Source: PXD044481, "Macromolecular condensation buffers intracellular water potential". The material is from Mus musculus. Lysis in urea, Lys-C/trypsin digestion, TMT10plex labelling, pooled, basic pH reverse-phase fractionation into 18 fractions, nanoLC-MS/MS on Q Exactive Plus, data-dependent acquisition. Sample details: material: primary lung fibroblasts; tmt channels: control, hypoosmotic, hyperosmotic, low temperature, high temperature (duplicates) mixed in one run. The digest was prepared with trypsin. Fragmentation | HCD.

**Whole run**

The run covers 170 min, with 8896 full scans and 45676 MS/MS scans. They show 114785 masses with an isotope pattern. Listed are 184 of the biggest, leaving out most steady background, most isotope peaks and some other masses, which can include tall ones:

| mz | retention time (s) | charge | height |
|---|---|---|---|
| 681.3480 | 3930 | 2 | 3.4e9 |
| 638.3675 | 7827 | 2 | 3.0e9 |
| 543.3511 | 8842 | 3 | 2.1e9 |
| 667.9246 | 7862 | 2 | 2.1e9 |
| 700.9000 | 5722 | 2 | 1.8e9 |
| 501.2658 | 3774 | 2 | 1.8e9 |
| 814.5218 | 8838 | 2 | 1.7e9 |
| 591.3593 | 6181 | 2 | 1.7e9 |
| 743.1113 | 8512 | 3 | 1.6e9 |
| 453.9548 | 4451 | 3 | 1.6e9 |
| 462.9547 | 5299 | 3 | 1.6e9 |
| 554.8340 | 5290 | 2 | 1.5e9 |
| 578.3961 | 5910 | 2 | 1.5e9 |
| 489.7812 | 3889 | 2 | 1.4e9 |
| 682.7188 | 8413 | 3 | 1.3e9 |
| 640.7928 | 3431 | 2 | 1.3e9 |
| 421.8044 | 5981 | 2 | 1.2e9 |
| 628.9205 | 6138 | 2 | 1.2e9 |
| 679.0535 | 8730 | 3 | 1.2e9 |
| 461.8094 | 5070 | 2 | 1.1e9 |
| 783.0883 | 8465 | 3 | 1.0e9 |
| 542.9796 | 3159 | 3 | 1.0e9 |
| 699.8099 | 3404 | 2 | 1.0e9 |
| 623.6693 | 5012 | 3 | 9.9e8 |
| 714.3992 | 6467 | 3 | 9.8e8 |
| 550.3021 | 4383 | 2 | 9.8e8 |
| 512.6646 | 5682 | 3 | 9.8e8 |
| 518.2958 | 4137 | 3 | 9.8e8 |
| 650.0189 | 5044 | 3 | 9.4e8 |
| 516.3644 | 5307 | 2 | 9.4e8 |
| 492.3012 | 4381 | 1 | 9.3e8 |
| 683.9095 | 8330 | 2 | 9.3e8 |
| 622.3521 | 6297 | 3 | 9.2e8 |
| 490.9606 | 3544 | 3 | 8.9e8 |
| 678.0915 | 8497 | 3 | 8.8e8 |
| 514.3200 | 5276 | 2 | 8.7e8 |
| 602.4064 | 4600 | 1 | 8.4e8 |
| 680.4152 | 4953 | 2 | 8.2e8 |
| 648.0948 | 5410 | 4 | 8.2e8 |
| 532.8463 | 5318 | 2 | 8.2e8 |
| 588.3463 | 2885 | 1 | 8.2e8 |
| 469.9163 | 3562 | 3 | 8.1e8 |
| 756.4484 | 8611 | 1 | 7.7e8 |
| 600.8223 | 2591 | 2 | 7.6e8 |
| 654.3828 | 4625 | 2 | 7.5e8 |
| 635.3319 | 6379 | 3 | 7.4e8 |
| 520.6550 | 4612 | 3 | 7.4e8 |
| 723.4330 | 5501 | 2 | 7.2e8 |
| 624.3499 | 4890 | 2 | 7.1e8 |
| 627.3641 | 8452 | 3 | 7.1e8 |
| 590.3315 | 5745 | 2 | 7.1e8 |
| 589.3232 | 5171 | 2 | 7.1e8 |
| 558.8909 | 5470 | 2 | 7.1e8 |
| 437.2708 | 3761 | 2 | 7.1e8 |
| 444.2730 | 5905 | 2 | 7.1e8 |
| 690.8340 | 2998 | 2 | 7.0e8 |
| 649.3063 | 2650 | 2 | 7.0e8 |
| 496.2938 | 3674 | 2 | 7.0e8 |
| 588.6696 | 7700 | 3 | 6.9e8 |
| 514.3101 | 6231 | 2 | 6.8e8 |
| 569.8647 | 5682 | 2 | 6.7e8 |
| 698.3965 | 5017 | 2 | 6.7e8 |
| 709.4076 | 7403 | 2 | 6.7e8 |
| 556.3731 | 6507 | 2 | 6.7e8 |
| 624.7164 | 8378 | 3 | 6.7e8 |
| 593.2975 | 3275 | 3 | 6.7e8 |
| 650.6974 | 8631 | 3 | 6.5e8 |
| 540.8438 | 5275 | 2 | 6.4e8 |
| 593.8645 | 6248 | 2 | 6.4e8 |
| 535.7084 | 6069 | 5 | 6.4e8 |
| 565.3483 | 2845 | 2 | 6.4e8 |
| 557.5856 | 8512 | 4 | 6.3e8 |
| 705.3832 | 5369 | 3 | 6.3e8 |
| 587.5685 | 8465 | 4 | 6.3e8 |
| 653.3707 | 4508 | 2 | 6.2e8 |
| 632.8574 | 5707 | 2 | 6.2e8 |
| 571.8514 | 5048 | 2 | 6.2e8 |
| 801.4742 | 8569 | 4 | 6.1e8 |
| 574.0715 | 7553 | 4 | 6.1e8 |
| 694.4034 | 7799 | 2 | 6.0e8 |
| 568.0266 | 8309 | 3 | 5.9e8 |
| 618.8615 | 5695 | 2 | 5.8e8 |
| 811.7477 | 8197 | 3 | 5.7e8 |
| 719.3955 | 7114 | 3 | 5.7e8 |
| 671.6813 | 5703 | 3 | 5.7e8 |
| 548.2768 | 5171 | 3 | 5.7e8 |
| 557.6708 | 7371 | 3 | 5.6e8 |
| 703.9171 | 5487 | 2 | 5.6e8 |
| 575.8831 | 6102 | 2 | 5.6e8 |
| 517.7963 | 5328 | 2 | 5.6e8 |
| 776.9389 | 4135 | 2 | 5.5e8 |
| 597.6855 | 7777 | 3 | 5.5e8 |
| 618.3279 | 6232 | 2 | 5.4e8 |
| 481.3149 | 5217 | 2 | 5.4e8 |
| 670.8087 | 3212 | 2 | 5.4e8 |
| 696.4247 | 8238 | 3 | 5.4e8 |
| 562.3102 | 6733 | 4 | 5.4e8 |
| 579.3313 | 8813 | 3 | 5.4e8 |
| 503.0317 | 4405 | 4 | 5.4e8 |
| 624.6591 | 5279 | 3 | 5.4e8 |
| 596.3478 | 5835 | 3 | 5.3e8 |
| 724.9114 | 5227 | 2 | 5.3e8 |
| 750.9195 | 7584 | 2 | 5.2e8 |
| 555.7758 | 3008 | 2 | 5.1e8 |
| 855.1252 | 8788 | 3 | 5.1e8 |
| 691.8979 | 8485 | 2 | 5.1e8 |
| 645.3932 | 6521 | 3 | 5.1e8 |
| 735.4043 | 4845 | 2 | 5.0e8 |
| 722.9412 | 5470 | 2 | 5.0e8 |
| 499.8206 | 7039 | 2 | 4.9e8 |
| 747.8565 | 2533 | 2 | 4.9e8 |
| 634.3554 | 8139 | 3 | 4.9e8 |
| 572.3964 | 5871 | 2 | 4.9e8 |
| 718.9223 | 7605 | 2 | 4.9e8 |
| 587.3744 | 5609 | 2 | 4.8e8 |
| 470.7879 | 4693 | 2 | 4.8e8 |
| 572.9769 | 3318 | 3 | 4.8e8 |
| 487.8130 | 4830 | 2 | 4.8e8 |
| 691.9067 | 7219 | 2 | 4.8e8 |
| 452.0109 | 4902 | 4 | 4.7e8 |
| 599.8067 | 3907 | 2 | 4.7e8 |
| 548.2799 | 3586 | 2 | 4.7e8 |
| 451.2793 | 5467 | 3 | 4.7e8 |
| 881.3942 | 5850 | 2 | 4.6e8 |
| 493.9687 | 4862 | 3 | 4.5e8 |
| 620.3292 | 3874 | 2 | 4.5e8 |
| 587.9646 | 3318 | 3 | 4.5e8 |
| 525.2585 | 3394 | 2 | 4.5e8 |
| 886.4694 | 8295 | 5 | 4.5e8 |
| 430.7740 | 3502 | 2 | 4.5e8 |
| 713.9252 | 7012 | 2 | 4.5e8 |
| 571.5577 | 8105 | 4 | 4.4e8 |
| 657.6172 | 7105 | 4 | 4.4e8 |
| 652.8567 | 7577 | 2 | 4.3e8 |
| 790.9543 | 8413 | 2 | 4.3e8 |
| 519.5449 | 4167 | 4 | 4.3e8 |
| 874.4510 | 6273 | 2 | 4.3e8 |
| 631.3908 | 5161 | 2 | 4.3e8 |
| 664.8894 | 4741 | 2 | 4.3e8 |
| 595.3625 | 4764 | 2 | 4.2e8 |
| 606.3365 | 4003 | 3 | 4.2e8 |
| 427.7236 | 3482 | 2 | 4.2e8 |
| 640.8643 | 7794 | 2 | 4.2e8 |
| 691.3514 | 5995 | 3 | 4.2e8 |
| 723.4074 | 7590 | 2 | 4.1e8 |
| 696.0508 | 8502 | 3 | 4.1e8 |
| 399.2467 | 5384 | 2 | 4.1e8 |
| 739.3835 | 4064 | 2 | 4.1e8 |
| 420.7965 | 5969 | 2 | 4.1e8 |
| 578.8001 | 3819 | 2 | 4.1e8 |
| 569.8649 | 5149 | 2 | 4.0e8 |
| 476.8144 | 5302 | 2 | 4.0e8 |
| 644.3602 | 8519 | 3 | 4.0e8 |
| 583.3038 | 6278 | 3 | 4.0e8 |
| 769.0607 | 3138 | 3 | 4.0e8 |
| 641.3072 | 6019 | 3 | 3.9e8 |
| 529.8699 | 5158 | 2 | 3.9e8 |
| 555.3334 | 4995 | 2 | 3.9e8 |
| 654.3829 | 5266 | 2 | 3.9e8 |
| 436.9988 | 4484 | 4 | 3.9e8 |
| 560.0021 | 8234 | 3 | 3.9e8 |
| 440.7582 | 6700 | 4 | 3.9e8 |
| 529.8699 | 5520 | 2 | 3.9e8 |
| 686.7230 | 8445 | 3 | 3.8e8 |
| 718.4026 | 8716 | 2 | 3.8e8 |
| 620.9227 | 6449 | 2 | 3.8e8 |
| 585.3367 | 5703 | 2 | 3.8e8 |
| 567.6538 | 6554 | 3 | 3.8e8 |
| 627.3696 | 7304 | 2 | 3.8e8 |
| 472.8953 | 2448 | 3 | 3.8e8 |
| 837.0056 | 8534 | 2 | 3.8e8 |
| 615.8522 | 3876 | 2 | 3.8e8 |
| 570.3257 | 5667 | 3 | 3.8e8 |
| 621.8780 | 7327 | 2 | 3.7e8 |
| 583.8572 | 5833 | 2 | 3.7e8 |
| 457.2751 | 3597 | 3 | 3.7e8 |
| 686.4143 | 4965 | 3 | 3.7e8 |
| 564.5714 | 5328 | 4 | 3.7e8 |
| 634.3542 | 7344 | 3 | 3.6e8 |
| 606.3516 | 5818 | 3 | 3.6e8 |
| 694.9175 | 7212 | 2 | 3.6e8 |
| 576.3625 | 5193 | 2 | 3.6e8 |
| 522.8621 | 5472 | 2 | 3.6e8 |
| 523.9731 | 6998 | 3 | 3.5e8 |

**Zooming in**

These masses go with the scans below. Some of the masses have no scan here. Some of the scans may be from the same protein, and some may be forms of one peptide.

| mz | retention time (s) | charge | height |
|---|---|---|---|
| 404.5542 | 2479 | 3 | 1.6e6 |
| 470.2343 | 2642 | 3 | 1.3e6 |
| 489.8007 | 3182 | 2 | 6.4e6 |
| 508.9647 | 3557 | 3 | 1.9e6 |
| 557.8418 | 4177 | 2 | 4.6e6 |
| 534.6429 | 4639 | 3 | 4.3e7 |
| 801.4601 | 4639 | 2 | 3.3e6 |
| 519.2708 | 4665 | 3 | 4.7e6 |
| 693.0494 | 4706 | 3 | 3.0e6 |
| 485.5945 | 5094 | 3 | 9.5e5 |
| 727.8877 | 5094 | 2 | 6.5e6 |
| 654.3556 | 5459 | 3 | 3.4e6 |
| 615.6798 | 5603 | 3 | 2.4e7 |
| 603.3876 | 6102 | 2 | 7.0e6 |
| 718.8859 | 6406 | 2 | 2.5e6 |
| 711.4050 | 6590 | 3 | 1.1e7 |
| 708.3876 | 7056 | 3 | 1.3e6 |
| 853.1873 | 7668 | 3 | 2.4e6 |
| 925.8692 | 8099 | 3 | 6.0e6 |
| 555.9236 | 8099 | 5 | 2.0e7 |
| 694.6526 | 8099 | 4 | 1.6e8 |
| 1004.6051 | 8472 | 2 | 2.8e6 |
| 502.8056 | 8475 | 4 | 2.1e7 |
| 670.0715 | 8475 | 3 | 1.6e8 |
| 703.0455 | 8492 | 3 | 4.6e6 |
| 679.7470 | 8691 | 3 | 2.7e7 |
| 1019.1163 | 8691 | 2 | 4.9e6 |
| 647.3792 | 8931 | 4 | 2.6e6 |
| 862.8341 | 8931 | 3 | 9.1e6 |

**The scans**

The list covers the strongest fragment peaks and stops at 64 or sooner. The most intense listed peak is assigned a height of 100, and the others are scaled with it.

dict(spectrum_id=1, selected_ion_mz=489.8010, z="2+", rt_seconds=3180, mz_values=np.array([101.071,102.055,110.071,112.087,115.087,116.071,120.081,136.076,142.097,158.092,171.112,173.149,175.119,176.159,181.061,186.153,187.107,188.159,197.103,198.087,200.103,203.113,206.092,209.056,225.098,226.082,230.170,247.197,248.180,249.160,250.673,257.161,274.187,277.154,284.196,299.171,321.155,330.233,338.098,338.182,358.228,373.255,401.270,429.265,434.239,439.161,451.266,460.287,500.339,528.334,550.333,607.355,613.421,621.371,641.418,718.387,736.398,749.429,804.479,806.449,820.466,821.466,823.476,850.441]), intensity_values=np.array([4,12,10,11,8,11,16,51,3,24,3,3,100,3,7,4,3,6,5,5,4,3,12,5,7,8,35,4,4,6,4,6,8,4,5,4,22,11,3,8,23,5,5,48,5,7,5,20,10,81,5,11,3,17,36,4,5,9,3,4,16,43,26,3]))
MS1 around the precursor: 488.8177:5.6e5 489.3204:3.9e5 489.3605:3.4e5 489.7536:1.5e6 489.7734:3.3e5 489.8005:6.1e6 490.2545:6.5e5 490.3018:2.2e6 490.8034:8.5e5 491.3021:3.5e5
Fragment matches: {"175.119": "y1", "338.182": "y2", "451.266": "y3", "550.333": "y4", "621.371": "y5", "358.228": "b2", "429.265": "b3", "528.334": "b4", "641.418": "b5", "804.479": "b6", "158.092": "y1-NH3", "321.155": "y2-NH3", "434.239": "y3-NH3", "330.233": "a2", "401.270": "a3", "500.339": "a4", "613.421": "a5", "171.112": "internal AV", "249.160": "internal LY-CO", "277.154": "internal LY", "284.196": "internal AVL", "112.087": "R-NH3 immonium", "136.076": "Y immonium", "230.170": "whole tag"}
Candidate peptides:
1) (tmt)-AGAVLYR [very weak]
2) (tmt)-AGAVYLR [very weak]

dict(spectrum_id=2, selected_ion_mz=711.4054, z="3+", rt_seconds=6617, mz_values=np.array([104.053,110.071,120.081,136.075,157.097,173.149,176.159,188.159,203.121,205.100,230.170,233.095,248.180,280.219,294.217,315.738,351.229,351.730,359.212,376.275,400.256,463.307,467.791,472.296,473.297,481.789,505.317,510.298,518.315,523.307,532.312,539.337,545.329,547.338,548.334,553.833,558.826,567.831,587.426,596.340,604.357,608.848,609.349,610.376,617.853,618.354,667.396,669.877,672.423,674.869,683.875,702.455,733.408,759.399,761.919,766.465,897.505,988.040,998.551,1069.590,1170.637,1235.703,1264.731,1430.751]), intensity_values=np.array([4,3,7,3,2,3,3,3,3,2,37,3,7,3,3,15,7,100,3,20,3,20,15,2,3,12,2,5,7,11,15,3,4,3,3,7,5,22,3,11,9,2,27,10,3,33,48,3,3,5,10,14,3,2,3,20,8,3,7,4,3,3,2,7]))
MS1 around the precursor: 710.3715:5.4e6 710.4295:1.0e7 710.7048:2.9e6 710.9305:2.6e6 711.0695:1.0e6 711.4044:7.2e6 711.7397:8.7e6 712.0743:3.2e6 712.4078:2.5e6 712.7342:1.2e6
Fragment matches: {"376.275": "y1", "463.307": "y2", "610.376": "y3", "667.396": "y4", "766.465": "y5", "897.505": "y6", "998.551": "y7", "1069.590": "y8", "1170.637": "y9", "1430.751": "y11", "587.426": "b1", "294.217": "b1^2", "702.455": "b2", "351.730": "b2^2", "400.256": "b3^2", "481.789": "b4^2", "532.312": "b5^2", "567.831": "b6^2", "1235.703": "b7", "618.354": "b7^2", "683.875": "b8^2", "733.408": "b9^2", "761.919": "b10^2", "523.307": "b5-H2O^2", "558.826": "b6-H2O^2", "609.349": "b7-H2O^2", "674.869": "b8-H2O^2", "157.097": "internal VG", "205.100": "internal TM-CO", "233.095": "internal TM", "104.053": "M immonium", "120.081": "F immonium", "136.075": "Y immonium", "230.170": "whole tag"}
Candidate peptides:
1) (tmt)-K(tmt)DPYTATMVGFSK(tmt) [very strong]
Source protein: TBC1 domain family member 15 (Tbc1d15, Q9CXF4)

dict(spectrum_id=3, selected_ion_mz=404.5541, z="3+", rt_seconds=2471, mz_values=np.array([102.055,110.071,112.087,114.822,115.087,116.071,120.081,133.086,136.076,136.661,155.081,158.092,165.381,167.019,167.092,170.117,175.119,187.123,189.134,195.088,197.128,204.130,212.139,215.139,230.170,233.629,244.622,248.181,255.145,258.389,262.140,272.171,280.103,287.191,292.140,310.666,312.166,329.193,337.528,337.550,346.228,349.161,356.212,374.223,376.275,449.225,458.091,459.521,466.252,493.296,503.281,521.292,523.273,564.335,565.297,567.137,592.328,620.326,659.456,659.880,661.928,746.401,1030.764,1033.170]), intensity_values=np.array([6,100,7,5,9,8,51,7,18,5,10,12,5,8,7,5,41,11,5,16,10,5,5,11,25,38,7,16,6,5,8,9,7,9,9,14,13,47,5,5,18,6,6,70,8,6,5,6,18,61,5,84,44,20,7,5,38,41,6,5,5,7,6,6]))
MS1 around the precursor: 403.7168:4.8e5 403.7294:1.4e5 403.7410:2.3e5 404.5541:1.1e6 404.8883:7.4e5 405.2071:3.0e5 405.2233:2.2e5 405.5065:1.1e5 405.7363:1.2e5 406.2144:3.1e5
Fragment matches: {"175.119": "y1", "272.171": "y2", "329.193": "y3", "466.252": "y4", "233.629": "y4^2", "523.273": "y5", "262.140": "y5^2", "620.326": "y6", "310.666": "y6^2", "287.191": "b1", "374.223": "b2", "521.292": "b3", "592.328": "b4", "746.401": "b6", "158.092": "y1-NH3", "255.145": "y2-NH3", "312.166": "y3-NH3", "449.225": "y4-NH3", "356.212": "b2-H2O", "503.281": "b3-H2O", "346.228": "a2", "493.296": "a3", "564.335": "a4", "155.081": "internal PG", "167.092": "internal GH-CO", "195.088": "internal GH", "292.140": "internal PGH", "349.161": "internal PGHG", "110.071": "H immonium", "112.087": "R-NH3 immonium", "120.081": "F immonium", "230.170": "whole tag"}
Candidate peptides:
1) (tmt)-GSFAPGHGPR [very strong]
Source protein: Transmembrane protein 160 (Tmem160, Q9D938)

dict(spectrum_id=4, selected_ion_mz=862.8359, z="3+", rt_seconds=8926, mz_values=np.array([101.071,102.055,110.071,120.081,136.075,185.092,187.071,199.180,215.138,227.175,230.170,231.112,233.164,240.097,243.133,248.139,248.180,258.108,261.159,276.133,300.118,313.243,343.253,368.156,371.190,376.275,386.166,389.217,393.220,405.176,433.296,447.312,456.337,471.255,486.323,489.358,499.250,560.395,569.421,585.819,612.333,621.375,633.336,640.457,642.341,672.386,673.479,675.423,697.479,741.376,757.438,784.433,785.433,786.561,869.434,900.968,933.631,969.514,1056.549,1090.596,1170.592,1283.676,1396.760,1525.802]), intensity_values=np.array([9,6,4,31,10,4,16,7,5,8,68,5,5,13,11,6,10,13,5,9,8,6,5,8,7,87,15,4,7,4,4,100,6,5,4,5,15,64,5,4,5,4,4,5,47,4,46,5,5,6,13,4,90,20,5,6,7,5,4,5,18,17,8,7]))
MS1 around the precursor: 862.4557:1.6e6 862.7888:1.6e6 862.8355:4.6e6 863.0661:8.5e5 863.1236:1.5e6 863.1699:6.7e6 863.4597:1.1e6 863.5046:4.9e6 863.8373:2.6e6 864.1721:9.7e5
Fragment matches: {"376.275": "y1", "447.312": "y2", "560.395": "y3", "673.479": "y4", "786.561": "y5", "933.631": "y6", "300.118": "b3", "785.433": "b5", "393.220": "b5^2", "969.514": "b7", "1056.549": "b8", "1170.592": "b9", "1283.676": "b10", "642.341": "b10^2", "1396.760": "b11", "1525.802": "b12", "900.968": "b14^2", "633.336": "b10-H2O^2", "757.438": "a5", "185.092": "internal PS", "187.071": "internal GE", "199.180": "internal LL-CO", "215.138": "internal LE-CO", "227.175": "internal LL", "233.164": "internal FI-CO", "240.097": "internal EQ-H2O", "243.133": "internal LE", "248.139": "internal QF-CO", "258.108": "internal EQ", "261.159": "internal FI", "276.133": "internal QF", "371.190": "internal LEQ", "386.166": "internal PSSN", "389.217": "internal QFI", "405.176": "internal EQF", "486.323": "internal QK(tmt)", "499.250": "internal PSSNL", "612.333": "internal PSSNLL", "672.386": "internal GEQK(tmt)", "101.071": "Q immonium", "102.055": "E immonium", "120.081": "F immonium", "230.170": "whole tag"}
Candidate peptides:
1) (ac)-AGEQK(tmt)PSSNLLEQFILLAK(tmt) [very strong]
Source protein: COP9 signalosome complex subunit 7b (Cops7b, Q8BV13)

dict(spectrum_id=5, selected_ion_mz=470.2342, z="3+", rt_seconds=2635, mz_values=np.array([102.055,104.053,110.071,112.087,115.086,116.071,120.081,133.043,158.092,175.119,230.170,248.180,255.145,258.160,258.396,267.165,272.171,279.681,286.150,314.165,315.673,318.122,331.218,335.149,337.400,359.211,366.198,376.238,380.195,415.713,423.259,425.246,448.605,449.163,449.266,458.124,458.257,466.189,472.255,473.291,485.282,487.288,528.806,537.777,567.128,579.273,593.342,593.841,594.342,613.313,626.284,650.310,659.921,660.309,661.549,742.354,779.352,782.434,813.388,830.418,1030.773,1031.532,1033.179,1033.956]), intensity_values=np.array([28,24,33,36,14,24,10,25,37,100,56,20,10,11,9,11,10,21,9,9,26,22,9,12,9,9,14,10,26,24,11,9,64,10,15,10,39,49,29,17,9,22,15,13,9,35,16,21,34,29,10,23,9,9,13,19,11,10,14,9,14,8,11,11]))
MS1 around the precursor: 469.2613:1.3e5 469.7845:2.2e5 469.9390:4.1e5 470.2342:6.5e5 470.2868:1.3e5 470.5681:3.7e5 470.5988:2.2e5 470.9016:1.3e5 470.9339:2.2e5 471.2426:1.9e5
Fragment matches: {"175.119": "y1", "335.149": "y2", "466.189": "y3", "579.273": "y4", "650.310": "y5", "779.352": "y6", "359.211": "b1", "258.160": "b2^2", "315.673": "b3^2", "380.195": "b4^2", "830.418": "b5", "415.713": "b5^2", "472.255": "b6^2", "537.777": "b7^2", "158.092": "y1-NH3", "318.122": "y2-NH3", "449.163": "y3-NH3", "613.313": "b3-NH3", "742.354": "b4-NH3", "813.388": "b5-NH3", "331.218": "a1", "102.055": "E immonium", "104.053": "M immonium", "112.087": "R-NH3 immonium", "133.043": "C(cam) immonium", "230.170": "whole tag"}
Candidate peptides:
1) (tmt)-ERDEAIMC(cam)R [very strong]
Source protein: Mirror-image polydactyly gene 1 protein homolog (Mipol1, Q9D9F8)

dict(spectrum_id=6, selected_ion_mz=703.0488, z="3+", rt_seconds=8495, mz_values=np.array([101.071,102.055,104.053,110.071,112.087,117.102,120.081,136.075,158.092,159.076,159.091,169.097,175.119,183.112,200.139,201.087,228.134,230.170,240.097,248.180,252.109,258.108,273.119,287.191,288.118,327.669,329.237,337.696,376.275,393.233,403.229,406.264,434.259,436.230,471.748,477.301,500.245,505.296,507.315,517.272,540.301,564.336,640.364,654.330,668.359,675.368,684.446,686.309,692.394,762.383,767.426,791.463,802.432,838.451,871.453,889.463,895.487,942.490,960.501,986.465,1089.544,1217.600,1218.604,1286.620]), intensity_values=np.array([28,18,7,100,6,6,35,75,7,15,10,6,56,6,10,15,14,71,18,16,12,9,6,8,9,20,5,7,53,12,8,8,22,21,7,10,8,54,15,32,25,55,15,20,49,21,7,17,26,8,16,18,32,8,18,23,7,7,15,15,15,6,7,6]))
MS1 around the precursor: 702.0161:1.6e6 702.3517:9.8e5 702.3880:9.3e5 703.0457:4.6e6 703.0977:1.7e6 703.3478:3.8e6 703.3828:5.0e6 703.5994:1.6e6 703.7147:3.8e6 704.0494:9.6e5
Fragment matches: {"376.275": "y1", "507.315": "y2", "564.336": "y3", "692.394": "y4", "791.463": "y5", "393.233": "b1", "540.301": "b2", "802.432": "b4", "889.463": "b5", "960.501": "b6", "1089.544": "b7", "1217.600": "b8", "871.453": "b5-H2O", "942.490": "b6-H2O", "675.368": "a3", "288.118": "internal SAE", "101.071": "Q immonium", "102.055": "E immonium", "104.053": "M immonium", "120.081": "F immonium", "136.075": "Y immonium", "230.170": "whole tag", "1218.604": "b8 M+1"}
Candidate peptides:
1) (tmt)-YFYVSAEQVVQGMK(tmt) [very strong]
Source protein: Thioredoxin domain-containing protein 12 (Txndc12, Q9CQU0)

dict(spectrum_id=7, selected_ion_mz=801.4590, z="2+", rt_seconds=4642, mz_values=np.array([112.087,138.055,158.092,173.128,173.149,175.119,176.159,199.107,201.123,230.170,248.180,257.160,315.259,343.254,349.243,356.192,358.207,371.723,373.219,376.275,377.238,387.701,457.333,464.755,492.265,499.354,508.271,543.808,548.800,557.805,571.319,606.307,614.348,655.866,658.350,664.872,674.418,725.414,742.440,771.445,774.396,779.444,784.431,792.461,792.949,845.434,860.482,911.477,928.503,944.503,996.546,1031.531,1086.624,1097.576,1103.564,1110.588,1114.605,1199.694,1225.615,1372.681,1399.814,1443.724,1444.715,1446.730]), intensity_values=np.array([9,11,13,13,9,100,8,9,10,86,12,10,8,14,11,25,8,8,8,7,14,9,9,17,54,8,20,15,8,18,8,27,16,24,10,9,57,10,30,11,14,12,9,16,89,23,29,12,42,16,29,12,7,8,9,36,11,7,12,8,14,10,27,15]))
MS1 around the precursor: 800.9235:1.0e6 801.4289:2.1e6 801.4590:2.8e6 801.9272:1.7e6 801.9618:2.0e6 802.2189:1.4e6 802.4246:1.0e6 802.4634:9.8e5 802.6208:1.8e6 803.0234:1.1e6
Fragment matches: {"175.119": "y1", "674.418": "y6", "860.482": "y8", "1103.564": "y10", "343.254": "b1", "499.354": "b2", "742.440": "b4", "928.503": "b6", "464.755": "b6^2", "508.271": "b7^2", "1114.605": "b8", "557.805": "b8^2", "614.348": "b9^2", "664.872": "b10^2", "158.092": "y1-NH3", "257.160": "y2-NH3", "358.207": "y3-NH3", "725.414": "b4-NH3", "911.477": "b6-NH3", "1097.576": "b8-NH3", "548.800": "b8-H2O^2", "655.866": "b10-H2O^2", "315.259": "a1", "792.461": "precursor-H2O^2", "792.949": "precursor-NH3^2", "173.128": "internal TV-CO", "201.123": "internal TV", "112.087": "R-NH3 immonium", "230.170": "whole tag"}
Candidate peptides:
1) (tmt)-IRQDADSVITVR [very strong]
Source protein: Golgi resident protein GCP60 (Acbd3, Q8BMP6)

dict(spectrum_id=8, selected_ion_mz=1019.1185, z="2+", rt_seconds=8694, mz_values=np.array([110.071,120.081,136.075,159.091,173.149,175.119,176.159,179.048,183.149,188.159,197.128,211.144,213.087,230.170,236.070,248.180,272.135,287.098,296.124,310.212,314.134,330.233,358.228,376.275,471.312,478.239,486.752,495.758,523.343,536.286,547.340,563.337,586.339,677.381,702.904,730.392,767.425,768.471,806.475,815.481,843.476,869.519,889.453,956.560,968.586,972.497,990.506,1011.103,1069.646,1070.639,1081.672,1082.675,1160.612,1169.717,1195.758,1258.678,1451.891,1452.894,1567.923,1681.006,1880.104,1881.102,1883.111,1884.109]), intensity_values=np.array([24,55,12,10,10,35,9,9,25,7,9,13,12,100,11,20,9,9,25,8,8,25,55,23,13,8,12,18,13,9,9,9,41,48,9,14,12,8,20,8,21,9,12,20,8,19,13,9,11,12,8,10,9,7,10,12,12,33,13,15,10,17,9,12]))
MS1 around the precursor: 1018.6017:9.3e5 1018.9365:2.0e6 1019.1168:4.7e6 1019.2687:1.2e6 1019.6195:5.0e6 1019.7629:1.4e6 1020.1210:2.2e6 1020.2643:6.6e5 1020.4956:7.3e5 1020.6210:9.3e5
Fragment matches: {"175.119": "y1", "768.471": "y7", "869.519": "y8", "968.586": "y9", "1081.672": "y10", "1451.891": "y14", "358.228": "b1", "471.312": "b2", "586.339": "b3", "730.392": "b5", "843.476": "b6", "956.560": "b7", "1069.646": "b8", "272.135": "y2-NH3", "330.233": "a1", "815.481": "a6", "310.212": "internal PLV", "230.170": "whole tag", "1082.675": "y10 M+1"}
Candidate peptides:
1) (tmt)-QLDSGLLLVTGPLVINR [very strong]
Source protein: Large ribosomal subunit protein eL6 (Rpl6, P47911)

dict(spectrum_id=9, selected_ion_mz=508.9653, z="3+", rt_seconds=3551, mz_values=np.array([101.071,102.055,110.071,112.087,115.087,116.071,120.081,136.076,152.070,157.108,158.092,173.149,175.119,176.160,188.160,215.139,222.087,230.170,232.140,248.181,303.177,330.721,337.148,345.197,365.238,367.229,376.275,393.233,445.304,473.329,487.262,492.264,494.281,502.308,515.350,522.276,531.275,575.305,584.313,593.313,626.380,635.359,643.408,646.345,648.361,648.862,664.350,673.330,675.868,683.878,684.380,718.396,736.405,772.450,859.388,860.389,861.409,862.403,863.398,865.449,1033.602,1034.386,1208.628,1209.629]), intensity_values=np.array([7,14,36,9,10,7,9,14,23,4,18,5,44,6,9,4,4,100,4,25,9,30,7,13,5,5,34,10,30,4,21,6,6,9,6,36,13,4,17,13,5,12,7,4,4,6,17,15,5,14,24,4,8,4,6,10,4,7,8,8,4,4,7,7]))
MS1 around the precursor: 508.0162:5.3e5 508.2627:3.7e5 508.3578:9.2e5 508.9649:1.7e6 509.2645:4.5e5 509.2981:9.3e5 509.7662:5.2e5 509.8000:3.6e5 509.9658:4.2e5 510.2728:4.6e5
Fragment matches: {"376.275": "y1", "330.721": "y3^2", "502.308": "y6^2", "393.233": "b1", "522.276": "b2", "635.359": "b3", "736.405": "b4", "865.449": "b5", "575.305": "b7^2", "515.350": "y2-NH3", "643.408": "y3-NH3", "772.450": "y4-NH3", "718.396": "b4-H2O", "365.238": "a1", "494.281": "a2", "101.071": "Q immonium", "102.055": "E immonium", "112.087": "R-NH3 immonium", "136.076": "Y immonium", "230.170": "whole tag"}
Candidate peptides:
1) (tmt)-YEITEQRK(tmt) [very strong]
Source protein: Large ribosomal subunit protein eL6 (Rpl6, P47911)

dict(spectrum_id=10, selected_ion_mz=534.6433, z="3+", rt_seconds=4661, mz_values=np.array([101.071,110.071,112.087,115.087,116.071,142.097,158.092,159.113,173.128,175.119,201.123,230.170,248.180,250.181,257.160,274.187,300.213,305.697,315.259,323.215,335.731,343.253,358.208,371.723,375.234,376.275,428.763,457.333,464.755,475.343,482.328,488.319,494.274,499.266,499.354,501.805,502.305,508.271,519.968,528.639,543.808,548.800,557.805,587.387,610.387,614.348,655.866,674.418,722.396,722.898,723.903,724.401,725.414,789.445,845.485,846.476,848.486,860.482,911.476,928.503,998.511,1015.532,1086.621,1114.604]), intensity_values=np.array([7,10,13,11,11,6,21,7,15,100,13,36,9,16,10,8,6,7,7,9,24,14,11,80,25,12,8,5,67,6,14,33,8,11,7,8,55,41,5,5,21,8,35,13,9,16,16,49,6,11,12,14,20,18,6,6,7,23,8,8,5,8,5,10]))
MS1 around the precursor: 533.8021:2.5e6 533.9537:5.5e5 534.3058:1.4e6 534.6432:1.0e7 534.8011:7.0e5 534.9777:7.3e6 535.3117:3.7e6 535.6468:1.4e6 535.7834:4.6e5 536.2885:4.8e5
Same neutral mass as scan 7, in a different charge state and at about the same time. Shared peaks include scan 7's b6^2, b7^2, b8, b8^2, b9^2, y1, y6 and y8.
Fragment matches: {"175.119": "y1", "274.187": "y2", "375.234": "y3", "488.319": "y4", "587.387": "y5", "674.418": "y6", "789.445": "y7", "860.482": "y8", "343.253": "b1", "499.354": "b2", "250.181": "b2^2", "371.723": "b4^2", "928.503": "b6", "464.755": "b6^2", "1015.532": "b7", "508.271": "b7^2", "1114.604": "b8", "557.805": "b8^2", "614.348": "b9^2", "158.092": "y1-NH3", "257.160": "y2-NH3", "358.208": "y3-NH3", "482.328": "b2-NH3", "610.387": "b3-NH3", "305.697": "b3-NH3^2", "725.414": "b4-NH3", "911.476": "b6-NH3", "998.511": "b7-NH3", "499.266": "b7-H2O^2", "548.800": "b8-H2O^2", "655.866": "b10-H2O^2", "315.259": "a1", "528.639": "precursor-H2O^3", "173.128": "internal TV-CO", "201.123": "internal TV", "101.071": "Q immonium", "112.087": "R-NH3 immonium", "230.170": "whole tag"}
Candidate peptides:
1) (tmt)-IRQDADSVITVR [very strong]
Source protein: Golgi resident protein GCP60 (Acbd3, Q8BMP6)

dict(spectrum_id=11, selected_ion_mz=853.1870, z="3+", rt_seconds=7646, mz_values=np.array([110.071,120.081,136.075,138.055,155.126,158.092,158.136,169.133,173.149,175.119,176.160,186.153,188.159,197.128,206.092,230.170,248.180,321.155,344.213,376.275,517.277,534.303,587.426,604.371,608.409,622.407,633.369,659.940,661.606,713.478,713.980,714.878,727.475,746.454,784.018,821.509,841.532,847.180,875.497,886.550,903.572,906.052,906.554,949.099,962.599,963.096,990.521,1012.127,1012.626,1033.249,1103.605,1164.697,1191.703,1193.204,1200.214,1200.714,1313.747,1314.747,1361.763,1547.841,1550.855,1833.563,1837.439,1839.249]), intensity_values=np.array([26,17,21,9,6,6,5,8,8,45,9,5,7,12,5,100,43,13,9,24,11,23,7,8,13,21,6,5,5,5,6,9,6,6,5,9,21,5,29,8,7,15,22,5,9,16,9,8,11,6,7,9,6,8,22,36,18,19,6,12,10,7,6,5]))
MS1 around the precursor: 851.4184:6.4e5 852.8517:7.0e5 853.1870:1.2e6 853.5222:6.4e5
Fragment matches: {"175.119": "y1", "534.303": "y4", "633.369": "y5", "746.454": "y6", "875.497": "y7", "990.521": "y8", "1103.605": "y9", "1313.747": "y11", "587.426": "b1", "886.550": "b4", "622.407": "b5^2", "727.475": "b7^2", "784.018": "b8^2", "841.532": "b9^2", "906.052": "b10^2", "962.599": "b11^2", "1012.127": "b12^2", "158.092": "y1-NH3", "321.155": "y2-NH3", "517.277": "y4-NH3", "847.180": "precursor-NH3^3", "136.075": "Y immonium", "230.170": "whole tag", "906.554": "b10^2 M+1", "963.096": "b11^2 M+1", "1012.626": "b12^2 M+1", "1314.747": "y11 M+1"}
Candidate peptides:
1) (tmt)-K(tmt)NANK(tmt)PLLDEIVPVYR via the M+1 peak [very strong]
Source protein: Golgi resident protein GCP60 (Acbd3, Q8BMP6)

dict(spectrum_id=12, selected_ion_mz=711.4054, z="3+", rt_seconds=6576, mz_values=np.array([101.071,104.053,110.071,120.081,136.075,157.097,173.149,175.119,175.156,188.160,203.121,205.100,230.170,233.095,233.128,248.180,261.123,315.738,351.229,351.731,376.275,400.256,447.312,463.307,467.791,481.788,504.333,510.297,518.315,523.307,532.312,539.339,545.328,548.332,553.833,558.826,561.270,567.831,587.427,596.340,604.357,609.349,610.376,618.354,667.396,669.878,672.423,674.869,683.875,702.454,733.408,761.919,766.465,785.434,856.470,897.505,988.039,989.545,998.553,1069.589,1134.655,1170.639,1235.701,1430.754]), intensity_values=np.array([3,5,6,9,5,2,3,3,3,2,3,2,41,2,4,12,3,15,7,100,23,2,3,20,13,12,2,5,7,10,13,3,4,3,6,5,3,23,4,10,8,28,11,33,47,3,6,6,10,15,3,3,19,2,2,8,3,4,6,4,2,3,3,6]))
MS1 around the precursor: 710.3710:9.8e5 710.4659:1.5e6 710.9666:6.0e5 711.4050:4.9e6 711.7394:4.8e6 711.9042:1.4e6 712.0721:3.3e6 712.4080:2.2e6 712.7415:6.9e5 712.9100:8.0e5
Same precursor as scan 2. Recurring here: scan 2's y3, y4, y5, y6, y7, y8, y9 and y11.
Fragment matches: {"376.275": "y1", "463.307": "y2", "610.376": "y3", "667.396": "y4", "766.465": "y5", "897.505": "y6", "998.553": "y7", "1069.589": "y8", "1170.639": "y9", "1430.754": "y11", "587.427": "b1", "702.454": "b2", "351.731": "b2^2", "400.256": "b3^2", "481.788": "b4^2", "532.312": "b5^2", "1134.655": "b6", "567.831": "b6^2", "1235.701": "b7", "618.354": "b7^2", "683.875": "b8^2", "733.408": "b9^2", "761.919": "b10^2", "523.307": "b5-H2O^2", "558.826": "b6-H2O^2", "609.349": "b7-H2O^2", "674.869": "b8-H2O^2", "157.097": "internal VG", "205.100": "internal TM-CO", "233.095": "internal TM", "233.128": "internal PY-CO", "261.123": "internal PY", "104.053": "M immonium", "120.081": "F immonium", "136.075": "Y immonium", "230.170": "whole tag"}
Candidate peptides:
1) (tmt)-K(tmt)DPYTATMVGFSK(tmt) [very strong]
Source protein: TBC1 domain family member 15 (Tbc1d15, Q9CXF4)

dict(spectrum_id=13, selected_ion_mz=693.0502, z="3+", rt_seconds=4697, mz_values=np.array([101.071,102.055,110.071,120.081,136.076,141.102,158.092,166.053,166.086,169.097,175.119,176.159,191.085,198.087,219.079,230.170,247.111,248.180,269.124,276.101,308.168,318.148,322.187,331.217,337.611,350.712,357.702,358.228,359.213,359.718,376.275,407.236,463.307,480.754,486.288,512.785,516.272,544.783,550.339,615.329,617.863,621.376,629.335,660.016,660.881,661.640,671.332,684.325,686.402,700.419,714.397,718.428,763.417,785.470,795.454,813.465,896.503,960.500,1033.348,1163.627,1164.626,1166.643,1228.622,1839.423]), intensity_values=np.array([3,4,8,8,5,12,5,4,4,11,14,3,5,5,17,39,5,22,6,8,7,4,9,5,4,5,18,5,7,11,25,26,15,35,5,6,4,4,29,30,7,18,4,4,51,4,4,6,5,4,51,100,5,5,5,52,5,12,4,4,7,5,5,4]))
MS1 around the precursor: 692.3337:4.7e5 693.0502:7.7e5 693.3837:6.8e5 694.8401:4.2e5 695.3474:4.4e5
Fragment matches: {"376.275": "y1", "463.307": "y2", "550.339": "y3", "621.376": "y4", "718.428": "y5", "359.718": "y5^2", "358.228": "b1", "486.288": "b2", "615.329": "b3", "714.397": "b4", "813.465": "b5", "960.500": "b6", "700.419": "y5-H2O", "350.712": "y5-H2O^2", "795.454": "b5-H2O", "896.503": "b6-CH4SO", "1228.622": "b10-H2O", "686.402": "a4", "785.470": "a5", "141.102": "internal PA-CO", "169.097": "internal PA", "191.085": "internal M(ox)A-CO", "219.079": "internal M(ox)A", "247.111": "internal VM(ox)", "276.101": "internal M(ox)AG", "318.148": "internal VM(ox)A", "101.071": "Q immonium", "102.055": "E immonium", "230.170": "whole tag"}
Candidate peptides:
1) (tmt)-QQEVVM(ox)AGASLPASSK(tmt) [very strong]
Source protein: Golgi resident protein GCP60 (Acbd3, Q8BMP6)

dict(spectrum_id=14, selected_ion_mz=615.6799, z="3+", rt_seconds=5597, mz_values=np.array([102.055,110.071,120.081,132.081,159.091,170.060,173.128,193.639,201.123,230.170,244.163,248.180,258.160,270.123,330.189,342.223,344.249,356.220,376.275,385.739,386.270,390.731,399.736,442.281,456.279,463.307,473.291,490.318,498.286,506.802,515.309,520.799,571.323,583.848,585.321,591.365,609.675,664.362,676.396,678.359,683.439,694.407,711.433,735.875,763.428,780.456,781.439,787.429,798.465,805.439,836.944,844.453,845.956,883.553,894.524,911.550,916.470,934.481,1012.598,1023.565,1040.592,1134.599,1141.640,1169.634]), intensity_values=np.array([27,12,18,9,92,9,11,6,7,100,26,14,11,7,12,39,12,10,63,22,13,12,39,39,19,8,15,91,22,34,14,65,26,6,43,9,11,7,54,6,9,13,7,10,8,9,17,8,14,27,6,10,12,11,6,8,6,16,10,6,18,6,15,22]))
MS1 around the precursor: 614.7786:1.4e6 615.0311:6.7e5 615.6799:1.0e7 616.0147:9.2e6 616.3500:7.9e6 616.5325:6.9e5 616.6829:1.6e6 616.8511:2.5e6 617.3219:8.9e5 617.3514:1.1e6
Fragment matches: {"376.275": "y1", "490.318": "y2", "676.396": "y3", "805.439": "y4", "934.481": "y5", "1134.599": "y7", "386.270": "b1", "193.639": "b1^2", "515.309": "b2", "258.160": "b2^2", "711.433": "b4", "356.220": "b4^2", "798.465": "b5", "399.736": "b5^2", "911.550": "b6", "456.279": "b6^2", "1040.592": "b7", "520.799": "b7^2", "1169.634": "b8", "585.321": "b8^2", "678.359": "b9^2", "473.291": "y2-NH3", "330.189": "y3-NH3^2", "787.429": "y4-H2O", "916.470": "y5-H2O", "498.286": "b2-NH3", "694.407": "b4-NH3", "780.456": "b5-H2O", "781.439": "b5-NH3", "390.731": "b5-H2O^2", "894.524": "b6-NH3", "1023.565": "b7-NH3", "683.439": "a4", "883.553": "a6", "1012.598": "a7", "1141.640": "a8", "609.675": "precursor-H2O^3", "173.128": "internal SL-CO", "201.123": "internal SL", "102.055": "E immonium", "159.091": "W immonium", "230.170": "whole tag"}
Candidate peptides:
1) (tmt)-REPVSLEEWNK(tmt) [very strong]
Source protein: TBC1 domain family member 15 (Tbc1d15, Q9CXF4)

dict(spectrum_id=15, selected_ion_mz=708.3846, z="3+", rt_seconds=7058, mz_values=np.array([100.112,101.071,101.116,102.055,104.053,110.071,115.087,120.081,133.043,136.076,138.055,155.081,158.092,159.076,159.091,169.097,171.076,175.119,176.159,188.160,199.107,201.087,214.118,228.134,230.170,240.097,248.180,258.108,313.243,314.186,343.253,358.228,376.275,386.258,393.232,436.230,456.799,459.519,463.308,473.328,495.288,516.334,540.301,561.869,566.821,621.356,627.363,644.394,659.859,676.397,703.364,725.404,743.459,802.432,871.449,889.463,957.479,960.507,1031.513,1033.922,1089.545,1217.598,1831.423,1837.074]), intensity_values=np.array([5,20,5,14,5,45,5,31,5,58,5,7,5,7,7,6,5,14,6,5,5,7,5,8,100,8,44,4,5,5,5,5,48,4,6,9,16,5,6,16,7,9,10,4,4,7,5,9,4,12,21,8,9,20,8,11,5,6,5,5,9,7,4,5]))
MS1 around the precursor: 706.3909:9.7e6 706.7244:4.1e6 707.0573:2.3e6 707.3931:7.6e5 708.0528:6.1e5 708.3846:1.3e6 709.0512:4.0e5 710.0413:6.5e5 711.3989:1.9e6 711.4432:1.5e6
Against scan 6, the neutral mass is about 16.01 Da heavier. The peaks in common include scan 6's b1, b2, b4, b5, b6, b7, b8 and y1.
Fragment matches: {"376.275": "y1", "393.232": "b1", "540.301": "b2", "703.364": "b3", "802.432": "b4", "889.463": "b5", "960.507": "b6", "1089.545": "b7", "1217.598": "b8", "516.334": "y3-CH4SO", "644.394": "y4-CH4SO", "743.459": "y5-CH4SO", "871.449": "b5-H2O", "101.071": "Q immonium", "102.055": "E immonium", "104.053": "M immonium", "120.081": "F immonium", "136.076": "Y immonium", "230.170": "whole tag"}
Candidate peptides:
1) (tmt)-YFYVSAEQVVQGM(ox)K(tmt) [strong]
Source protein: Thioredoxin domain-containing protein 12 (Txndc12, Q9CQU0)

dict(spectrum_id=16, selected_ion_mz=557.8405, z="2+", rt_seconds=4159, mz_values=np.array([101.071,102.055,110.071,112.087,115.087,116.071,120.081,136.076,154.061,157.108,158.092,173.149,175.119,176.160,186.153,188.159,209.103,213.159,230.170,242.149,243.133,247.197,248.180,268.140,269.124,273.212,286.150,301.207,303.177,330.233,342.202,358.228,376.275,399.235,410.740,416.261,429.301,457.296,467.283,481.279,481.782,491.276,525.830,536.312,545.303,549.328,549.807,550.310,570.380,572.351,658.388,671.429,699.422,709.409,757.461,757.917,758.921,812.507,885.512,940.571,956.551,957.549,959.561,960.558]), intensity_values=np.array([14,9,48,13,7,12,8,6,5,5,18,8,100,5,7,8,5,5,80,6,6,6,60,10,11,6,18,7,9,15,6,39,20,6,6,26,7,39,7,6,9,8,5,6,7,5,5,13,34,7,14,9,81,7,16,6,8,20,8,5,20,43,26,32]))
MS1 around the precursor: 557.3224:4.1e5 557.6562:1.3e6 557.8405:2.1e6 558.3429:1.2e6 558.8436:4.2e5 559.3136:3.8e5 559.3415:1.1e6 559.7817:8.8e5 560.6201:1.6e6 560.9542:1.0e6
Fragment matches: {"175.119": "y1", "303.177": "y2", "416.261": "y3", "545.303": "y4", "658.388": "y5", "757.461": "y6", "358.228": "b1", "457.296": "b2", "570.380": "b3", "699.422": "b4", "812.507": "b5", "940.571": "b6", "157.108": "y1-H2O", "158.092": "y1-NH3", "286.150": "y2-NH3", "399.235": "y3-NH3", "330.233": "a1", "429.301": "a2", "671.429": "a4", "549.328": "precursor-NH3^2", "213.159": "internal VL", "242.149": "internal IQ", "243.133": "internal LE", "342.202": "internal VLE", "101.071": "Q immonium", "102.055": "E immonium", "112.087": "R-NH3 immonium", "230.170": "whole tag"}
Candidate peptides:
1) (tmt)-QVLEIQR [moderate]
2) (tmt)-QVLELQR [very weak]
Source protein: Lipase maturation factor 1 (Lmf1, Q3U3R4) (or a close relative)

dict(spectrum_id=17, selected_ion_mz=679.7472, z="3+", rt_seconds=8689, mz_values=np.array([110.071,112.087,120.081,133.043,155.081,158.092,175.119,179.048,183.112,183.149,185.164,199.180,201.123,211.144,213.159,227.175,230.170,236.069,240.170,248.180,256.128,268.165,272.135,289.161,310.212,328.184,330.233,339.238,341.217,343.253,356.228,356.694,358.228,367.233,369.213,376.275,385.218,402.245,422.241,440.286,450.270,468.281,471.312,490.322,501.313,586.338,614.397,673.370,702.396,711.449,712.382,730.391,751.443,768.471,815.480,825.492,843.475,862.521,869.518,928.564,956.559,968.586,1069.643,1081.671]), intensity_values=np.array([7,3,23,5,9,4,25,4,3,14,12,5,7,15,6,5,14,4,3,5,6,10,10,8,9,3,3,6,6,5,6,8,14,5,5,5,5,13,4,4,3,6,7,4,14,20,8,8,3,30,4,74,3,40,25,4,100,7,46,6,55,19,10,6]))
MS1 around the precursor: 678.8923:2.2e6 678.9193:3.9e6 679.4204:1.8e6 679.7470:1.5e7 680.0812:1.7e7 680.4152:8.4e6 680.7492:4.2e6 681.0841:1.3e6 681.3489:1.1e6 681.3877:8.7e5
Same neutral mass as scan 8, at another charge and at about the same time. The peaks in common include that scan's b6, b7, b8, y1, y7, y8, y9 and y10.
Fragment matches: {"175.119": "y1", "289.161": "y2", "402.245": "y3", "501.313": "y4", "614.397": "y5", "711.449": "y6", "356.228": "y6^2", "768.471": "y7", "869.518": "y8", "968.586": "y9", "1081.671": "y10", "358.228": "b1", "471.312": "b2", "586.338": "b3", "673.370": "b4", "730.391": "b5", "843.475": "b6", "956.559": "b7", "1069.643": "b8", "158.092": "y1-NH3", "272.135": "y2-NH3", "385.218": "y3-NH3", "751.443": "y7-NH3", "712.382": "b5-H2O", "330.233": "a1", "702.396": "a5", "815.480": "a6", "928.564": "a7", "155.081": "internal GP", "183.112": "internal VT-H2O", "183.149": "internal PL-CO", "185.164": "internal LV-CO", "199.180": "internal LL-CO", "201.123": "internal VT", "211.144": "internal PL", "213.159": "internal LV", "227.175": "internal LL", "256.128": "internal TGP", "268.165": "internal GPL", "310.212": "internal PLV", "367.233": "internal GPLV", "369.213": "internal TGPL", "440.286": "internal LVIN", "112.087": "R-NH3 immonium", "230.170": "whole tag"}
Candidate peptides:
1) (tmt)-QLDSGLLLVTGPLVINR [very strong]
Source protein: Large ribosomal subunit protein eL6 (Rpl6, P47911)

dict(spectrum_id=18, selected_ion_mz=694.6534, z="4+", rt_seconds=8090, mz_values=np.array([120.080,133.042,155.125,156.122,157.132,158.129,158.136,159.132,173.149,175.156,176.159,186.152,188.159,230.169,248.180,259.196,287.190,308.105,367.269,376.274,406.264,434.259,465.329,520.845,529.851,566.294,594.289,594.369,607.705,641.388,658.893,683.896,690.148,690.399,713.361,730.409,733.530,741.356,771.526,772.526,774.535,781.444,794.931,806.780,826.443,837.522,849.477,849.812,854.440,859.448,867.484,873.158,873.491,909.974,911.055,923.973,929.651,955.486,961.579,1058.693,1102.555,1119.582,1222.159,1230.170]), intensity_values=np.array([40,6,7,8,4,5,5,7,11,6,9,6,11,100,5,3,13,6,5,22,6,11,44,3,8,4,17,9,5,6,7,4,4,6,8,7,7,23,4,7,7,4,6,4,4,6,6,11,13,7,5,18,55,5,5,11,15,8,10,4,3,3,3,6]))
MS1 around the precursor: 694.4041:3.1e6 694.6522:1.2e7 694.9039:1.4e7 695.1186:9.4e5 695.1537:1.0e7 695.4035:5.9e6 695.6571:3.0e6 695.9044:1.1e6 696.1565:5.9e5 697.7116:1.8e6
Fragment matches: {"376.274": "y1", "733.530": "y2", "367.269": "y2^2", "929.651": "y4", "465.329": "y4^2", "1058.693": "y5", "529.851": "y5^2", "594.369": "y6^2", "658.893": "y7^2", "837.522": "y8^2", "911.055": "y9^2", "607.705": "y9^3", "961.579": "y10^2", "641.388": "y10^3", "781.444": "y13^3", "287.190": "b1", "434.259": "b2", "594.289": "b3", "741.356": "b4", "854.440": "b5", "955.486": "b6", "1102.555": "b7", "730.409": "b8^2", "794.931": "b9^2", "859.448": "b10^2", "923.973": "b11^2", "520.845": "y5-H2O^2", "259.196": "a1", "406.264": "a2", "566.294": "a3", "713.361": "a4", "826.443": "a5", "690.148": "precursor-H2O^4", "690.399": "precursor-NH3^4", "308.105": "internal FC(cam)", "120.080": "F immonium", "133.042": "C(cam) immonium", "230.169": "whole tag"}
Candidate peptides:
1) (tmt)-GFC(cam)FITFK(tmt)EEEPVK(tmt)K(tmt) [very strong]
Source protein: Heterogeneous nuclear ribonucleoprotein D0 (Hnrnpd, Q60668)

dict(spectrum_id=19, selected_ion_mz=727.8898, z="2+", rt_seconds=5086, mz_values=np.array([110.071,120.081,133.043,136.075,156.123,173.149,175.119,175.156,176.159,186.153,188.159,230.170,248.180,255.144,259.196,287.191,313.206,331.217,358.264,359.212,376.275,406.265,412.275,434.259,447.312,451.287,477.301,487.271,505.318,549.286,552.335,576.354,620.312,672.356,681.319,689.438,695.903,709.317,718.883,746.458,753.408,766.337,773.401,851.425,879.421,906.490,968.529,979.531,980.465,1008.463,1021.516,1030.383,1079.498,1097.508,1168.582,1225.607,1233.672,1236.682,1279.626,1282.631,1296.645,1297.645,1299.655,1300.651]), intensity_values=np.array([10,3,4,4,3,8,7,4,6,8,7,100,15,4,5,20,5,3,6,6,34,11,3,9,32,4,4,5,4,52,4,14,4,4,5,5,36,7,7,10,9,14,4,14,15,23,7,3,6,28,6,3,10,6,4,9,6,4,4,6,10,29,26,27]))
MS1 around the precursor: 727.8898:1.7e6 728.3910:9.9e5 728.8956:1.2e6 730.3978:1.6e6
Fragment matches: {"376.275": "y1", "447.312": "y2", "576.354": "y3", "689.438": "y4", "746.458": "y5", "906.490": "y6", "1021.516": "y7", "1168.582": "y8", "287.191": "b1", "434.259": "b2", "549.286": "b3", "709.317": "b4", "766.337": "b5", "879.421": "b6", "1008.463": "b7", "1079.498": "b8", "358.264": "y1-H2O", "259.196": "a1", "406.265": "a2", "681.319": "a4", "851.425": "a6", "980.465": "a7", "718.883": "precursor-H2O^2", "120.081": "F immonium", "133.043": "C(cam) immonium", "230.170": "whole tag"}
Candidate peptides:
1) (tmt)-GFDC(cam)GLEAK(tmt) [very strong]
Source protein: Alpha-mannosidase 2x (Man2a2, Q8BRK9)

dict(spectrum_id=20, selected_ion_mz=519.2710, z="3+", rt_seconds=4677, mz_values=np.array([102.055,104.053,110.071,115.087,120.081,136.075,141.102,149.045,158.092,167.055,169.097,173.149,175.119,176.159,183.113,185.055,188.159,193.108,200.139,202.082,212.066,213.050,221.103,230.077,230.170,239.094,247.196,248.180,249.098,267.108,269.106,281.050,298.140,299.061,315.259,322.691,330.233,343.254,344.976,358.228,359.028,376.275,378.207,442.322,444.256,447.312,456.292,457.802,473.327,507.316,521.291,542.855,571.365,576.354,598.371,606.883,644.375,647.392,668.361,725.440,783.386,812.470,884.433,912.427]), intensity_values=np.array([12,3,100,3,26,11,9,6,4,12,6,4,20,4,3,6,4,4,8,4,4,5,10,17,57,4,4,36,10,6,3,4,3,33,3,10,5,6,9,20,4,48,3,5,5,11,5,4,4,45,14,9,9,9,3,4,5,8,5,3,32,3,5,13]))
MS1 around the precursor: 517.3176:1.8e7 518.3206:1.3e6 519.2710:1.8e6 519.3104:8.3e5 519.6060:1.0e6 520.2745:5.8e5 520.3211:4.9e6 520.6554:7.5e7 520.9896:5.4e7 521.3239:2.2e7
Fragment matches: {"376.275": "y1", "507.316": "y2", "644.375": "y3", "322.691": "y3^2", "358.228": "b1", "521.291": "b2", "668.361": "b3", "783.386": "b4", "912.427": "b5", "378.207": "y4-H2O^2", "330.233": "a1", "884.433": "a5", "249.098": "internal EH-H2O", "267.108": "internal EH", "269.106": "internal HM", "102.055": "E immonium", "104.053": "M immonium", "110.071": "H immonium", "120.081": "F immonium", "136.075": "Y immonium", "230.170": "whole tag"}
Candidate peptides:
1) (tmt)-QYFDEHMK(tmt) [very strong]
Source protein: Zinc finger protein 652 (Znf652, Q5DU09)

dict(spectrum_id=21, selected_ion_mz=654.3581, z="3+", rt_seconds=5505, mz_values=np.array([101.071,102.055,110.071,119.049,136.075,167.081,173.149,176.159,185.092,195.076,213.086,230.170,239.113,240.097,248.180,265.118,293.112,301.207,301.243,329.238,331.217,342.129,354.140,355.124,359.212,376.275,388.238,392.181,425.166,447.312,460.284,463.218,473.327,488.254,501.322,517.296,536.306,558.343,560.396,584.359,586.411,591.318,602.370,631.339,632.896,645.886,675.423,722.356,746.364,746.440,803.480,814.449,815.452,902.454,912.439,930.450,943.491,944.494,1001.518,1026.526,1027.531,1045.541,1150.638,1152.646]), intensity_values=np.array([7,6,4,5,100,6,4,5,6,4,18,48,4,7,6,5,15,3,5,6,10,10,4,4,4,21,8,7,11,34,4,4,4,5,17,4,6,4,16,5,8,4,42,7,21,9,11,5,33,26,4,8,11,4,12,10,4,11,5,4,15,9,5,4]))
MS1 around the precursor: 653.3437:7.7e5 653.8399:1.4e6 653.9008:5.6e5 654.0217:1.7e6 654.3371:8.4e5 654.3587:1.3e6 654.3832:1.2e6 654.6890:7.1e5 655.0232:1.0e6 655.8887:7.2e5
Fragment matches: no assignments
Candidate peptides: no peptide assigned

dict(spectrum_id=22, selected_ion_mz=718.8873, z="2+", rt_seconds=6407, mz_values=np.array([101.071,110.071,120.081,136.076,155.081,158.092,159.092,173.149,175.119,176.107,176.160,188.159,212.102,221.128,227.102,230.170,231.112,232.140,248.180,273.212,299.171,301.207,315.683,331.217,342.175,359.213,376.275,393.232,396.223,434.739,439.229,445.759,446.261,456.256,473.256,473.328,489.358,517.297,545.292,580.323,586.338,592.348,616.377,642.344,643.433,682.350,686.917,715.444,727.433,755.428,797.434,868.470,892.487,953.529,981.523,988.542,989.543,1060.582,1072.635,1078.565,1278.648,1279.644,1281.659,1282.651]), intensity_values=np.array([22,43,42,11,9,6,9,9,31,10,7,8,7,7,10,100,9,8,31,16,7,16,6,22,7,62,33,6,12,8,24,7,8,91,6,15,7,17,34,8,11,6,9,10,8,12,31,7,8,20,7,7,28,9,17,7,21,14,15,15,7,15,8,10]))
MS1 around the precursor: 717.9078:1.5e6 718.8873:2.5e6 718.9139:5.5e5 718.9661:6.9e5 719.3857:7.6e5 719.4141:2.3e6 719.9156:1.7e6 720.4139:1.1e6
Fragment matches: {"175.119": "y1", "456.256": "y4", "682.350": "y6", "892.487": "y8", "359.213": "b1", "545.292": "b2", "642.344": "b3", "755.428": "b4", "981.523": "b6", "158.092": "y1-NH3", "342.175": "y3-NH3", "439.229": "y4-NH3", "331.217": "a1", "517.297": "a2", "727.433": "a4", "953.529": "a6", "159.092": "W immonium", "230.170": "whole tag"}
Candidate peptides:
1) (tmt)-EWPLPEPPSR [very strong]
Source protein: Lipase maturation factor 1 (Lmf1, Q3U3R4)

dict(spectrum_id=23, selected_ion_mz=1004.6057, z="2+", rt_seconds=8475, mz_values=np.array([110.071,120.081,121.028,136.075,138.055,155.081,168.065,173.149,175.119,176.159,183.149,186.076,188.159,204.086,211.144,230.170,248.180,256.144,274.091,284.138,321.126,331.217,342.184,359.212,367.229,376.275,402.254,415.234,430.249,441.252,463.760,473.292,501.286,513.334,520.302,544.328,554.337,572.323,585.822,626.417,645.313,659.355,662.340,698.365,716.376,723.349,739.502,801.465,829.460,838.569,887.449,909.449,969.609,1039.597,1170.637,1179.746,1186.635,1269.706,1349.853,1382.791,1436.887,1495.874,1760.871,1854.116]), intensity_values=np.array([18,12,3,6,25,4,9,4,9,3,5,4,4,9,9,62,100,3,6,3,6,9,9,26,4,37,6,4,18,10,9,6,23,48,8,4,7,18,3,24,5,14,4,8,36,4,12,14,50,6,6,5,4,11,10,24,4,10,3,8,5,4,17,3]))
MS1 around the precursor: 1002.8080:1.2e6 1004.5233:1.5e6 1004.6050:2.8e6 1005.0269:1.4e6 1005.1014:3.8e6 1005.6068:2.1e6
Fragment matches: {"376.275": "y1", "513.334": "y2", "626.417": "y3", "739.502": "y4", "838.569": "y5", "969.609": "y6", "1179.746": "y8", "1349.853": "y10", "1436.887": "y11", "359.212": "b1", "430.249": "b2", "501.286": "b3", "572.323": "b4", "659.355": "b5", "716.376": "b6", "829.460": "b7", "1039.597": "b9", "1170.637": "b10", "1269.706": "b11", "1382.791": "b12", "1495.874": "b13", "698.365": "b6-H2O", "331.217": "a1", "402.254": "a2", "473.292": "a3", "544.328": "a4", "801.465": "a7", "183.149": "internal LP-CO", "211.144": "internal LP", "342.184": "internal PLM", "441.252": "internal PLMV", "554.337": "internal PLMVI", "110.071": "H immonium", "230.170": "whole tag"}
Candidate peptides:
1) (tmt)-EAAASGLPLMVIIHK(tmt) [very strong]
Source protein: Thioredoxin domain-containing protein 12 (Txndc12, Q9CQU0)

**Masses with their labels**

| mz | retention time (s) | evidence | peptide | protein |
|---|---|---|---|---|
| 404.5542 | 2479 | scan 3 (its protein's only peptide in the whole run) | (tmt)-GSFAPGHGPR | Tmem160 (rests on one peptide) |
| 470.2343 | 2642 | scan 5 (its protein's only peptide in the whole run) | (tmt)-ERDEAIMC(cam)R | Mipol1 (rests on one peptide) |
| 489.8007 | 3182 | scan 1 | (tmt)-AGAVLYR (only a guess) | - |
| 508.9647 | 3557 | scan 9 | (tmt)-YEITEQRK(tmt) | Rpl6 |
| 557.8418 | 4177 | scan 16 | (tmt)-QVLEIQR (I or L uncertain) | Lmf1 (or a close relative) |
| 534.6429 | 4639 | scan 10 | (tmt)-IRQDADSVITVR | Acbd3 |
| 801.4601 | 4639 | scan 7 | (tmt)-IRQDADSVITVR | Acbd3 |
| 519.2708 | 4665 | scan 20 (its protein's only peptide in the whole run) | (tmt)-QYFDEHMK(tmt) | Znf652 (rests on one peptide) |
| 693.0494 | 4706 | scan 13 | (tmt)-QQEVVM(ox)AGASLPASSK(tmt) | Acbd3 |
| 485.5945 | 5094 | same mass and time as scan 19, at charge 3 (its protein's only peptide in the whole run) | (tmt)-GFDC(cam)GLEAK(tmt) | Man2a2 (rests on one peptide) |
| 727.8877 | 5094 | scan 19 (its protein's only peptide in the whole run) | (tmt)-GFDC(cam)GLEAK(tmt) | Man2a2 (rests on one peptide) |
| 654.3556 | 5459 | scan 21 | no label | - |
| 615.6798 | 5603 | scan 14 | (tmt)-REPVSLEEWNK(tmt) | Tbc1d15 |
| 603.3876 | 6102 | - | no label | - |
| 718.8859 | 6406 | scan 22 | (tmt)-EWPLPEPPSR | Lmf1 |
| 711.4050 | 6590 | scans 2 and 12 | (tmt)-K(tmt)DPYTATMVGFSK(tmt) | Tbc1d15 |
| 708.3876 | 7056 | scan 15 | (tmt)-YFYVSAEQVVQGM(ox)K(tmt) | Txndc12 |
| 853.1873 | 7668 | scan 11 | (tmt)-K(tmt)NANK(tmt)PLLDEIVPVYR via the M+1 peak | Acbd3 |
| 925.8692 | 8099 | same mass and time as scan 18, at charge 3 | (tmt)-GFC(cam)FITFK(tmt)EEEPVK(tmt)K(tmt) | Hnrnpd |
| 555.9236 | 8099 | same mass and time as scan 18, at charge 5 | (tmt)-GFC(cam)FITFK(tmt)EEEPVK(tmt)K(tmt) | Hnrnpd |
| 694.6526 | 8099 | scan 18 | (tmt)-GFC(cam)FITFK(tmt)EEEPVK(tmt)K(tmt) | Hnrnpd |
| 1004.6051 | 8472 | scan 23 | (tmt)-EAAASGLPLMVIIHK(tmt) | Txndc12 |
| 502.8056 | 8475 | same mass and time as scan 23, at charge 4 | (tmt)-EAAASGLPLMVIIHK(tmt) | Txndc12 |
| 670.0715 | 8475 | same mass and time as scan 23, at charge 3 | (tmt)-EAAASGLPLMVIIHK(tmt) | Txndc12 |
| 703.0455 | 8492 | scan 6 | (tmt)-YFYVSAEQVVQGMK(tmt) | Txndc12 |
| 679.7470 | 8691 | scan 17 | (tmt)-QLDSGLLLVTGPLVINR | Rpl6 |
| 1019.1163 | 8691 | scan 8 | (tmt)-QLDSGLLLVTGPLVINR | Rpl6 |
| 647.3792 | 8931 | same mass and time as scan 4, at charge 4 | (ac)-AGEQK(tmt)PSSNLLEQFILLAK(tmt) | Cops7b |
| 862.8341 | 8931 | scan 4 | (ac)-AGEQK(tmt)PSSNLLEQFILLAK(tmt) | Cops7b |

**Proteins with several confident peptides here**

- Scans 2, 12 and 14: 2 peptides of TBC1 domain family member 15 (Tbc1d15, Q9CXF4). These scans cover residues 223-235 and 297-307 of its 671 residues.
- Scans 6, 15 and 23: 2 peptides of Thioredoxin domain-containing protein 12 (Txndc12, Q9CQU0). These scans cover residues 47-61 and 137-150 of its 170 residues.
- Scans 7, 10, 11 and 13: 3 peptides of Golgi resident protein GCP60 (Acbd3, Q8BMP6). These scans cover residues 304-319, 384-395 and 466-481 of its 525 residues.
- Scans 8, 9 and 17: 2 peptides of Large ribosomal subunit protein eL6 (Rpl6, P47911). These scans cover residues 175-191 and 248-255 of its 296 residues.
- Scans 16 and 22: 2 peptides of Lipase maturation factor 1 (Lmf1, Q3U3R4). These scans cover residues 342-348 and 562-571 of its 574 residues. 1 of the peptides could also come from a close relative.